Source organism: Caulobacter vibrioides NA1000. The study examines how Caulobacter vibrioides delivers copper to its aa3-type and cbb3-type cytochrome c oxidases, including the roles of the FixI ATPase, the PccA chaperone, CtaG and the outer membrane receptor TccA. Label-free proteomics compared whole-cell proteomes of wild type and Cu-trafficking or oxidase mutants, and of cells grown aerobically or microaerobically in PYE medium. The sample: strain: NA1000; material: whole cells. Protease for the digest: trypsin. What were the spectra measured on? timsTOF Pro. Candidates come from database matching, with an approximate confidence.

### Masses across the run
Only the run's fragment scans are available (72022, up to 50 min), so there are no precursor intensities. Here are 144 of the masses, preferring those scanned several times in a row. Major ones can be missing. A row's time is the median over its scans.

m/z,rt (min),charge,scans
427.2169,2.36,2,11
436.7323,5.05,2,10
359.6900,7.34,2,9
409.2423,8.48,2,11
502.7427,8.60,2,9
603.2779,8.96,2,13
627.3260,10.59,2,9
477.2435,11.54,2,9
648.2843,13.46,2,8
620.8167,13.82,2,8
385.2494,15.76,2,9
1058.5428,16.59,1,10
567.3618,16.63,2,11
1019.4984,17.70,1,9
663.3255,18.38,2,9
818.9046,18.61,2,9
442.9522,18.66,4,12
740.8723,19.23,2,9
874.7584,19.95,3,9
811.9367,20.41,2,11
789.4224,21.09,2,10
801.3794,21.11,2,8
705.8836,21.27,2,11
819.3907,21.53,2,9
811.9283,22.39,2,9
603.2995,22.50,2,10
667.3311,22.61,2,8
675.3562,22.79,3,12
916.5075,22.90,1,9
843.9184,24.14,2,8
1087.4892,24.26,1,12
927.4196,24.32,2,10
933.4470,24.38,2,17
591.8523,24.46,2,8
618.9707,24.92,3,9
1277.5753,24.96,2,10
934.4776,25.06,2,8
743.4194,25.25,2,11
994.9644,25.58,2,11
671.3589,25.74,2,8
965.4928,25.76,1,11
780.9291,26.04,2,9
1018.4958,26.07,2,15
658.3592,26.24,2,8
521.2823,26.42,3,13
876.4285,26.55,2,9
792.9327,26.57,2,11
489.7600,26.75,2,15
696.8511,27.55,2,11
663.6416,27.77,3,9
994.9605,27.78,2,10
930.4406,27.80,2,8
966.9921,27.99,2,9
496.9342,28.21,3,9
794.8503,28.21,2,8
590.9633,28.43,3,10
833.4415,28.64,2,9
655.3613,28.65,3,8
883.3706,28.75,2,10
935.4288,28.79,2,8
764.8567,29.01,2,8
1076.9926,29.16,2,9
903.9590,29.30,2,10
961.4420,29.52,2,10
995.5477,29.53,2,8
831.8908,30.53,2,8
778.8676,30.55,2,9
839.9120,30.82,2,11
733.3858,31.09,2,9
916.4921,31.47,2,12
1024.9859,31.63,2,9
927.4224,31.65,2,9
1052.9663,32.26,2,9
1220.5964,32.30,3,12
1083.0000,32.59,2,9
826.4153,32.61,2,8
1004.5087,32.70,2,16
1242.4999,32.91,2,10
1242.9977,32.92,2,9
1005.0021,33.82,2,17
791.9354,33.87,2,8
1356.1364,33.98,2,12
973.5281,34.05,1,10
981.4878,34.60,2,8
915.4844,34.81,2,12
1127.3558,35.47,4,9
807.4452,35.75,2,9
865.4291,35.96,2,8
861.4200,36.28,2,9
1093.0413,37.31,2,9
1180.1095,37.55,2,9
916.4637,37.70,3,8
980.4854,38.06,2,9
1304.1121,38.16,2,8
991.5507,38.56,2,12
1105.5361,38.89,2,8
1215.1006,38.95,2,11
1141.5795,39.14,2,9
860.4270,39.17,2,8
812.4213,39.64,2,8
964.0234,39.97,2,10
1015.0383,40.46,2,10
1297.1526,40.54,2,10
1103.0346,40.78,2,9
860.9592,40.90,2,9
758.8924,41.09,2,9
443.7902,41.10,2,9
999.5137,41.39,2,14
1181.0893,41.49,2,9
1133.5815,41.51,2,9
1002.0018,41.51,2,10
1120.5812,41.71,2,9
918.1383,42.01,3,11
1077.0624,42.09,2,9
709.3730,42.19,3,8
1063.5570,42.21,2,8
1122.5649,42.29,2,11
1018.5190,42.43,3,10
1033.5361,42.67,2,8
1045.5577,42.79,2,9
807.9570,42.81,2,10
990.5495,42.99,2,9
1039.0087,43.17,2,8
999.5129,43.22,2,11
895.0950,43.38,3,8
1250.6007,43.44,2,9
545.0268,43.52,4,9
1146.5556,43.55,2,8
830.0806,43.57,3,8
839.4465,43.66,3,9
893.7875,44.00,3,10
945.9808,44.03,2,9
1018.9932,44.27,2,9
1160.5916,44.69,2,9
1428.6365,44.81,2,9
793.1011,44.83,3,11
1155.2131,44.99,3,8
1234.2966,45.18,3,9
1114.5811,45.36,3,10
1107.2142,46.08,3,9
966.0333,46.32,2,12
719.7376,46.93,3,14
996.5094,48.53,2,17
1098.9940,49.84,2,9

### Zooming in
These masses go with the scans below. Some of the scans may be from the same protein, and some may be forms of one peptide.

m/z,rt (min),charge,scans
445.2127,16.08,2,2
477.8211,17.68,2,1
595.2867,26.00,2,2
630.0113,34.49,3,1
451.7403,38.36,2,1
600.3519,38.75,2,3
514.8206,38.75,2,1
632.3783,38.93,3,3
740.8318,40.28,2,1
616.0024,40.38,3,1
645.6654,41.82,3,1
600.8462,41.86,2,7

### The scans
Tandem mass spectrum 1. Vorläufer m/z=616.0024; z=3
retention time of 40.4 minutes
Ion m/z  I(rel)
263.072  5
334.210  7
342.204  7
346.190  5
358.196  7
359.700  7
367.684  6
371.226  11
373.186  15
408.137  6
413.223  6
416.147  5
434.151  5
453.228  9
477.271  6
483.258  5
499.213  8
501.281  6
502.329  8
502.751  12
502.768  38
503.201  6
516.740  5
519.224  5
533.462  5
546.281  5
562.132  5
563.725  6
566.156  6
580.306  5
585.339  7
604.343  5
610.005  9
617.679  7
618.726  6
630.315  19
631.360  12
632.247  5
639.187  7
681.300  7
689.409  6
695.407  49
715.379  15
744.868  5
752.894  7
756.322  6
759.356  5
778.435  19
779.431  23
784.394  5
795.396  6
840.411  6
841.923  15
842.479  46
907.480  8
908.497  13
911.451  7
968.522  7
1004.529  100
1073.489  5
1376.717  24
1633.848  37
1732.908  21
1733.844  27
Sequence: LVEKPGAFPEFEIELK, probability 0.99
Fragment assignments:
m/z 342.204: b3
m/z 371.226: y3-18
m/z 373.186: int(PGAF)
m/z 413.223: b8-17(2+)
m/z 502.329: y4
m/z 502.768: y8(2+)
m/z 610.005: p-18(3+)
m/z 631.360: y5
m/z 695.407: b7
m/z 752.894: y13(2+)
m/z 778.435: y6
m/z 841.923: b15-17(2+)
m/z 842.479: b8
m/z 907.480: y7
m/z 1004.529: y8
m/z 1376.717: y12
m/z 1633.848: y14
m/z 1732.908: y15

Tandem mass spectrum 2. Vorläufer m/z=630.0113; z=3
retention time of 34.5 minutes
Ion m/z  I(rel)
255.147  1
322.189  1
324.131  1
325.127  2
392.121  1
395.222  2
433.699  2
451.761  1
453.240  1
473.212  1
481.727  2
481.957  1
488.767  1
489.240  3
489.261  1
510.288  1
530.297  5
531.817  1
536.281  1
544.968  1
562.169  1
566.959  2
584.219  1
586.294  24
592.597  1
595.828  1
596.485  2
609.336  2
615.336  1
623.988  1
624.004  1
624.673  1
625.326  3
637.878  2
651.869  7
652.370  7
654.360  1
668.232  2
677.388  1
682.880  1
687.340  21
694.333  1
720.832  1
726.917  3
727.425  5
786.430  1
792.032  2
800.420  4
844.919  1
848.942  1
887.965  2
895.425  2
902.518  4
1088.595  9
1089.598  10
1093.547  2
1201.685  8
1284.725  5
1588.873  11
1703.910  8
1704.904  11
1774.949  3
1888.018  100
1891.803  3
Sequence: LADHVRPIWLTPAQDR, probability 0.99
Fragment assignments:
m/z 324.131: int(ADH)
m/z 395.222: b7(2+)
m/z 451.761: b8(2+)
m/z 489.240: y4
m/z 530.297: y13(3+)
m/z 536.281: b5
m/z 586.294: y5
m/z 624.004: p-18(3+)
m/z 651.869: b11(2+)
m/z 652.370: b11(2+) 13C
m/z 687.340: y6
m/z 726.917: b13-18(2+)
m/z 786.430: y13-17(2+)
m/z 800.420: y7
m/z 848.942: b15-17(2+)
m/z 887.965: y15(2+)
m/z 902.518: b8
m/z 1088.595: b9
m/z 1089.598: b9 13C
m/z 1201.685: b10
m/z 1284.725: b11-18
m/z 1588.873: y13
m/z 1703.910: y14
m/z 1704.904: y14 13C
m/z 1774.949: y15
m/z 1888.018: p

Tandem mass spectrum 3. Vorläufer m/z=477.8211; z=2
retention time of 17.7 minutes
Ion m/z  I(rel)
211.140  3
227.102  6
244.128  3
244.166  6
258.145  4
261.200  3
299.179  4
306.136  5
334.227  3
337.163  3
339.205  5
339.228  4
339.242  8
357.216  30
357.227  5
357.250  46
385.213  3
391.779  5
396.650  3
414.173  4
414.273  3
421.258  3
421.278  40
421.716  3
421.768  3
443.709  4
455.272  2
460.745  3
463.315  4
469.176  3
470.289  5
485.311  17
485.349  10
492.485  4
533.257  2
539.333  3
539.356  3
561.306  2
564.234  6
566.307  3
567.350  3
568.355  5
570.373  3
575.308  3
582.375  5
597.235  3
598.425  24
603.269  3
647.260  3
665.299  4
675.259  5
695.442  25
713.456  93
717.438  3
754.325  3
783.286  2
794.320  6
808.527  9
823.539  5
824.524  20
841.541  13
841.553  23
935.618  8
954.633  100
Sequence: IKDLKPIK, probability 0.99
Fragment assignments:
m/z 244.128: int(KD)
m/z 339.205: b3-18
m/z 357.216: b3
m/z 357.227: y6(2+)
m/z 357.250: y3
m/z 421.278: y7(2+)
m/z 470.289: b4
m/z 485.311: int(KDLK)
m/z 485.349: y4
m/z 598.425: y5
m/z 695.442: b6
m/z 713.456: y6
m/z 808.527: b7
m/z 823.539: y7-18
m/z 824.524: y7-17
m/z 841.553: y7
m/z 954.633: p

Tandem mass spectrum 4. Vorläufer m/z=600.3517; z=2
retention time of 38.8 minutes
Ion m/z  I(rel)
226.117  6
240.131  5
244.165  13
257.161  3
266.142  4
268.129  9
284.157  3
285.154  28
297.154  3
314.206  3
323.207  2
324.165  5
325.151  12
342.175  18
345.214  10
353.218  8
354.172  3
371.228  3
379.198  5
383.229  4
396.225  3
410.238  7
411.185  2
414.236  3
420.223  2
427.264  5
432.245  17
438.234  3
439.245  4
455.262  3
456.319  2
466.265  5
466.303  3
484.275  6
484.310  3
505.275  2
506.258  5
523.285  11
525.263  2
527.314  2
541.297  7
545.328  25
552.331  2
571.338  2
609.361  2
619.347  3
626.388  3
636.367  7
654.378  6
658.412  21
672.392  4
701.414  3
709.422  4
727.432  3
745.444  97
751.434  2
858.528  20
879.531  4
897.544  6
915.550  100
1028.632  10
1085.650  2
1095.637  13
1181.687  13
Sequence: NGLGISILSTPK, probability 0.99
Fragment assignments:
m/z 244.165: y2
m/z 257.161: a3
m/z 268.129: b3-17
m/z 285.154: b3
m/z 314.206: int(ISI)
m/z 324.165: b4-18
m/z 325.151: b4-17
m/z 342.175: b4
m/z 345.214: y3
m/z 371.228: int(LGIS)
m/z 414.236: y4-18
m/z 427.264: a5
m/z 432.245: y4
m/z 438.234: b5-17
m/z 455.262: b5
m/z 525.263: b6-17
m/z 527.314: y5-18
m/z 545.328: y5
m/z 658.412: y6
m/z 727.432: y7-18
m/z 745.444: y7
m/z 751.434: b8-17
m/z 858.528: y8
m/z 897.544: y9-18
m/z 915.550: y9
m/z 1028.632: y10
m/z 1085.650: y11

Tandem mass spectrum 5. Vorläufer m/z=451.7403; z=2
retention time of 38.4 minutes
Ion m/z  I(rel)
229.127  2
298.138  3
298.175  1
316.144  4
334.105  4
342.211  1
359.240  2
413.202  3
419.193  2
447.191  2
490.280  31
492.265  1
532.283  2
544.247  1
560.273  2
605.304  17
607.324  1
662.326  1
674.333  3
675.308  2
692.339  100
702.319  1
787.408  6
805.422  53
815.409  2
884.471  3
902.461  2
Sequence: PLSDMIAR, probability 0.99
Fragment assignments:
m/z 229.127: y2-17
m/z 298.175: b3
m/z 334.105: int(SDM)
m/z 342.211: y3-17
m/z 359.240: y3
m/z 413.202: b4
m/z 447.191: int(LSDM)
m/z 490.280: y4
m/z 544.247: b5
m/z 605.304: y5
m/z 674.333: y6-18
m/z 675.308: y6-17
m/z 692.339: y6
m/z 787.408: y7-18
m/z 805.422: y7

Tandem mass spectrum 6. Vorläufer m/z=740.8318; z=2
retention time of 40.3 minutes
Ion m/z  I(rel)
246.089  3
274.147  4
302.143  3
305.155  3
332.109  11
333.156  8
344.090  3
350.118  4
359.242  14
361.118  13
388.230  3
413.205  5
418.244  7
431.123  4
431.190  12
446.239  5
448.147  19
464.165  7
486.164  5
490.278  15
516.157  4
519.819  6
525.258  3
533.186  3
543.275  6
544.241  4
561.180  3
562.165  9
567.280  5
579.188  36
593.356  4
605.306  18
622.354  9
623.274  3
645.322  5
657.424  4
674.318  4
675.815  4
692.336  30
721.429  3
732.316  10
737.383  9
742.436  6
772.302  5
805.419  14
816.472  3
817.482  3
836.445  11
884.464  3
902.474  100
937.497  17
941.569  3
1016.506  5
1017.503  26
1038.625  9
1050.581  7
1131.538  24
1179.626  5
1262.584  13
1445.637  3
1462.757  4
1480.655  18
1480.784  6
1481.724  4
Relative to scan 5, the neutral mass is about 578.18 Da heavier. Shared peaks include scan 5's y3, y4, y5, y6 and y7.
Sequence: MSMNDPLSDMIAR, probability 0.99
Fragment assignments:
m/z 246.089: int(MN)
m/z 332.109: b3-18
m/z 350.118: b3
m/z 359.242: y3
m/z 361.118: int(MND)
m/z 448.147: int(SMND)
m/z 464.165: b4
m/z 490.278: y4
m/z 544.241: int(PLSDM)
m/z 561.180: b5-18
m/z 562.165: b5-17
m/z 579.188: b5
m/z 605.306: y5
m/z 623.274: y11-17(2+)
m/z 674.318: y6-18
m/z 692.336: y6
m/z 732.316: p-17(2+)
m/z 772.302: b7-17
m/z 805.419: y7
m/z 884.464: y8-18
m/z 902.474: y8
m/z 1017.503: y9
m/z 1131.538: y10
m/z 1262.584: y11
m/z 1480.655: p
Probable second peptide in the scan: GPFELTVDAYQIK (2+, m/z 740.88): b4 431.190, y5 622.354, b6 645.322, y6 737.383, y7 836.445, y8 937.497, y9 1050.581, y10 1179.626

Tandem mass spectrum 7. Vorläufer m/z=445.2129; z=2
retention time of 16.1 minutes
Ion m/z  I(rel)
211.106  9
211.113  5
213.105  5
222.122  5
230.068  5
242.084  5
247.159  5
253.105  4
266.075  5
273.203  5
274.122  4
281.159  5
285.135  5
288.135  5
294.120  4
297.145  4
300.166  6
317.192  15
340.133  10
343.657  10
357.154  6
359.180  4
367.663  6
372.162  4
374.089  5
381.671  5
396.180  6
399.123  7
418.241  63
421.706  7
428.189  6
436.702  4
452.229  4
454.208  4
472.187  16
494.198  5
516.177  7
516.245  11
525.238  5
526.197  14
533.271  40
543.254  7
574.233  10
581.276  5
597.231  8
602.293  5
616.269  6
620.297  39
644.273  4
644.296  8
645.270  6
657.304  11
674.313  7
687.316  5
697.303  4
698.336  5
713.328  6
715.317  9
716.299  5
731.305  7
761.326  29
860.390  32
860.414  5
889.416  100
Sequence: GVMS(-h2o)DTAAR, probability 0.30
Fragment assignments:
m/z 288.135: b3
m/z 300.166: y3-17
m/z 317.192: y3
m/z 357.154: b4
m/z 418.241: y4
m/z 436.702: p-17(2+)
m/z 472.187: b5
m/z 516.245: y5-17
m/z 533.271: y5
m/z 602.293: y6
m/z 644.273: b7
m/z 687.316: a8
m/z 697.303: b8-18
m/z 715.317: b8
m/z 716.299: y7-17
m/z 889.416: p

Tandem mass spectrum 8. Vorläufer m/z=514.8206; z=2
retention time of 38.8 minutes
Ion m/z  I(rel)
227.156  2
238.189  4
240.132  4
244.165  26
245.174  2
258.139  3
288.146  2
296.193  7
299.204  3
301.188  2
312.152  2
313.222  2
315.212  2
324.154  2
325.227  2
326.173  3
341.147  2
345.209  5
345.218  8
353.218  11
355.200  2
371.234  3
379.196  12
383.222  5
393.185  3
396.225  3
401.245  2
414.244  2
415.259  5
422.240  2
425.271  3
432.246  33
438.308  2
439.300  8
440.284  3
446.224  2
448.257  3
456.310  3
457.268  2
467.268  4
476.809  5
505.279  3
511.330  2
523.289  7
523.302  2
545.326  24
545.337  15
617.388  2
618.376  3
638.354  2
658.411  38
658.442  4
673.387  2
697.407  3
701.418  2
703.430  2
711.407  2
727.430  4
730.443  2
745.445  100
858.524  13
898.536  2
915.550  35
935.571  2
Relative to scan 4, this peptide measures about 171.06 Da lighter. Recurring here: scan 4's y2, y3, y4, y5, y6, y7, y8 and y9.
Sequence: LGISILSTPK, probability 0.99
Fragment assignments:
m/z 244.165: y2
m/z 345.209: y3
m/z 353.218: b4-18
m/z 371.234: b4
m/z 432.246: y4
m/z 545.326: y5
m/z 658.411: y6
m/z 727.430: y7-18
m/z 745.445: y7
m/z 858.524: y8
m/z 898.536: y9-17
m/z 915.550: y9

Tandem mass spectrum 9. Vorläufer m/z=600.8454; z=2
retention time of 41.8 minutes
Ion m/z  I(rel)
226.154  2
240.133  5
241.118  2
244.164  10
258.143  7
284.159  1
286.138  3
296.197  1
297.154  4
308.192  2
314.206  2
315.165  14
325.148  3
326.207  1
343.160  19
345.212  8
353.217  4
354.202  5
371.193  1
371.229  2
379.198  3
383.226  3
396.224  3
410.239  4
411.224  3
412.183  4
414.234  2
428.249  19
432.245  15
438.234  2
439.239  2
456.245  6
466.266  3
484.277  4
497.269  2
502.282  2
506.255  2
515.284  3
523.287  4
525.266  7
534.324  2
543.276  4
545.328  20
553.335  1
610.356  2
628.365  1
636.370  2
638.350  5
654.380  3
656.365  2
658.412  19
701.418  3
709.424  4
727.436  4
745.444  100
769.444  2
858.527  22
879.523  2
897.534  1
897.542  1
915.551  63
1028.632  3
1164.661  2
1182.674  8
Compared with scan 4, the neutral mass is about 0.99 Da heavier. The peaks in common include scan 4's y3, y4, y5, y6, y7, y8, y9 and y10. Shifted by that mass: scan 4's b3 to 286.138, b4 to 343.160, b5 to 456.245.
Sequence: N(deam)GLGISILSTPK, probability 0.99
Fragment assignments:
m/z 226.154: y2-18
m/z 244.164: y2
m/z 258.143: a3
m/z 286.138: b3
m/z 296.197: int(ISI-18)
m/z 314.206: int(ISI)
m/z 315.165: a4
m/z 325.148: b4-18
m/z 343.160: b4
m/z 345.212: y3
m/z 371.229: int(LGIS)
m/z 414.234: y4-18
m/z 428.249: a5
m/z 432.245: y4
m/z 438.234: b5-18
m/z 456.245: b5
m/z 515.284: a6
m/z 525.266: b6-18
m/z 534.324: y11-18(2+)
m/z 543.276: b6
m/z 545.328: y5
m/z 628.365: a7
m/z 638.350: b7-18
m/z 656.365: b7
m/z 658.412: y6
m/z 727.436: y7-18
m/z 745.444: y7
m/z 769.444: b8
m/z 858.527: y8
m/z 897.542: y9-18
m/z 915.551: y9
m/z 1028.632: y10

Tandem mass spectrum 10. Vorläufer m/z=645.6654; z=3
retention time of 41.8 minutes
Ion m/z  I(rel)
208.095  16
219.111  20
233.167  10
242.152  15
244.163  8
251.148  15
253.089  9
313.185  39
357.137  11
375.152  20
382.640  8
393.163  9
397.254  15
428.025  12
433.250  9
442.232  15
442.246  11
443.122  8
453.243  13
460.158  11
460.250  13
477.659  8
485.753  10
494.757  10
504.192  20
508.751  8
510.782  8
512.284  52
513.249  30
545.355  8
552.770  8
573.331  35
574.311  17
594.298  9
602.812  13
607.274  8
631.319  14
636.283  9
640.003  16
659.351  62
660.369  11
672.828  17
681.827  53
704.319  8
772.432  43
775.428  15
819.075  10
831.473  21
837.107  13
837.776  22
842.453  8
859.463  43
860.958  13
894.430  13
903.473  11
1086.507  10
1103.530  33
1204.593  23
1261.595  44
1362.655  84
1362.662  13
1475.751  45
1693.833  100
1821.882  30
Sequence: LQAFLTGTDESLFDHLK, probability 0.99
Fragment assignments:
m/z 219.111: int(AF)
m/z 242.152: b2
m/z 251.148: int(HL)
m/z 253.089: int(DH)
m/z 313.185: b3
m/z 375.152: int(TGTD)
m/z 397.254: y3
m/z 442.246: b4-18
m/z 460.250: b4
m/z 485.753: y8-18(2+)
m/z 494.757: y8(2+)
m/z 512.284: y4
m/z 573.331: b5
m/z 631.319: y11(2+)
m/z 640.003: p-17(3+)
m/z 659.351: y5
m/z 672.828: y12-18(2+)
m/z 681.827: y12(2+)
m/z 772.432: y6
m/z 842.453: y7-17
m/z 859.463: y7
m/z 1086.507: y9-17
m/z 1103.530: y9
m/z 1204.593: y10
m/z 1261.595: y11
m/z 1362.655: y12
m/z 1475.751: y13
m/z 1693.833: y15
m/z 1821.882: y16

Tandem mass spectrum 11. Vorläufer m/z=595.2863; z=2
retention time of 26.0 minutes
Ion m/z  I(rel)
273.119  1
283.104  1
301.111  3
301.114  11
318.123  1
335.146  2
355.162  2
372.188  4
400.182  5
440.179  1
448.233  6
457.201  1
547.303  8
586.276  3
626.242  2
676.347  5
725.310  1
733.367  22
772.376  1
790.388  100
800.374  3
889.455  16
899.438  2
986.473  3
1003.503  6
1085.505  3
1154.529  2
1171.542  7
Sequence: DANVGGEVLC(cam)R, probability 0.99
Fragment assignments:
m/z 273.119: a3
m/z 283.104: b3-18
m/z 301.114: b3
m/z 318.123: y2-17
m/z 335.146: y2
m/z 372.188: a4
m/z 400.182: b4
m/z 440.179: b5-17
m/z 448.233: y3
m/z 457.201: b5
m/z 547.303: y4
m/z 586.276: p-18(2+)
m/z 626.242: b7-17
m/z 676.347: y5
m/z 725.310: b8-17
m/z 733.367: y6
m/z 772.376: y7-18
m/z 790.388: y7
m/z 889.455: y8
m/z 986.473: y9-17
m/z 1003.503: y9

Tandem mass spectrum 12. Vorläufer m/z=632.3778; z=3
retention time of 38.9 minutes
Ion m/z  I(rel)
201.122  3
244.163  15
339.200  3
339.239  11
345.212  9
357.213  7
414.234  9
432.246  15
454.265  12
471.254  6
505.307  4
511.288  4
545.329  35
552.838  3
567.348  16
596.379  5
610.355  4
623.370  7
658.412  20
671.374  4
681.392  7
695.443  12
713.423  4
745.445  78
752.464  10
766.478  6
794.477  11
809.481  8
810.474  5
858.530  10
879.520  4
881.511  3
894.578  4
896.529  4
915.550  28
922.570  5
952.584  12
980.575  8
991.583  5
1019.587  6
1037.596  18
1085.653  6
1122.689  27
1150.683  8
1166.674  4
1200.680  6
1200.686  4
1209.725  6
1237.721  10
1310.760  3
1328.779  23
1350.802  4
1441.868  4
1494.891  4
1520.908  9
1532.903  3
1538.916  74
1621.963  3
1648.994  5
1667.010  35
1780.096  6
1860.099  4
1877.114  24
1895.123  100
Compared with scan 9, this peptide measures about 694.44 Da heavier. Shared peaks include that scan's y2, y3, y4, y5, y6, y7, y8 and y9. Moved by the same mass: that scan's b3 to 980.575 (b9 here), b4 to 1037.596 (b10 here), b5 to 1150.683 (b11 here), b6 to 1237.721 (b12 here), b7 to 1350.802 (b13 here).
Sequence: DLKPIKN(deam)GLGISILSTPK, probability 0.99
Fragment assignments:
m/z 201.122: a2
m/z 244.163: y2
m/z 339.200: b3-18
m/z 339.239: int(LKP)
m/z 345.212: y3
m/z 357.213: b3
m/z 414.234: y4-18
m/z 432.246: y4
m/z 454.265: b4
m/z 511.288: int(PIKN(deam)G)
m/z 545.329: y5
m/z 567.348: b5
m/z 610.355: b12-18(2+)
m/z 658.412: y6
m/z 695.443: b6
m/z 745.445: y7
m/z 810.474: b7
m/z 858.530: y8
m/z 915.550: y9
m/z 952.584: a9
m/z 980.575: b9
m/z 1019.587: b10-18
m/z 1037.596: b10
m/z 1085.653: y11
m/z 1122.689: a11
m/z 1150.683: b11
m/z 1200.686: y12
m/z 1209.725: a12
m/z 1237.721: b12
m/z 1310.760: y13-18
m/z 1328.779: y13
m/z 1350.802: b13
m/z 1441.868: y14
m/z 1520.908: y15-18
m/z 1532.903: b15-18
m/z 1538.916: y15
m/z 1648.994: y16-18
m/z 1667.010: y16
m/z 1780.096: y17
m/z 1895.123: p

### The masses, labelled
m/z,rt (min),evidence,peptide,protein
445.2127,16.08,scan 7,GVMS(-h2o)DTAAR (only a guess),"rpsH, if the peptide is right"
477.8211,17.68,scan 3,IKDLKPIK,rpsH
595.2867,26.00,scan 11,DANVGGEVLC(cam)R,rpsH
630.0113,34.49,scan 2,LADHVRPIWLTPAQDR,recF
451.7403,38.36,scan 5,PLSDMIAR,rpsH
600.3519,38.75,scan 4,NGLGISILSTPK,rpsH
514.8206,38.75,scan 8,LGISILSTPK,rpsH
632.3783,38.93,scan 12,DLKPIKN(deam)GLGISILSTPK,rpsH
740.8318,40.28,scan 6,MSMNDPLSDMIAR,rpsH
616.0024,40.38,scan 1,LVEKPGAFPEFEIELK,rpsH
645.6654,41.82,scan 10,LQAFLTGTDESLFDHLK,recF
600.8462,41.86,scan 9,N(deam)GLGISILSTPK,rpsH

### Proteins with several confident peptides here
- Scans 1, 3, 4, 5, 6, 8, 9, 11 and 12: 8 peptides of Small ribosomal subunit protein uS8 (rpsH, B8H4E8). These scans cover residues 1-13, 51-66, 91-110 and 120-130 of its 132 residues. Scan 7 may belong here too.
- Scans 2 and 10: 2 peptides of DNA replication and repair protein RecF (recF, B8GXP9). These scans cover residues 118-133 and 352-368 of its 387 residues.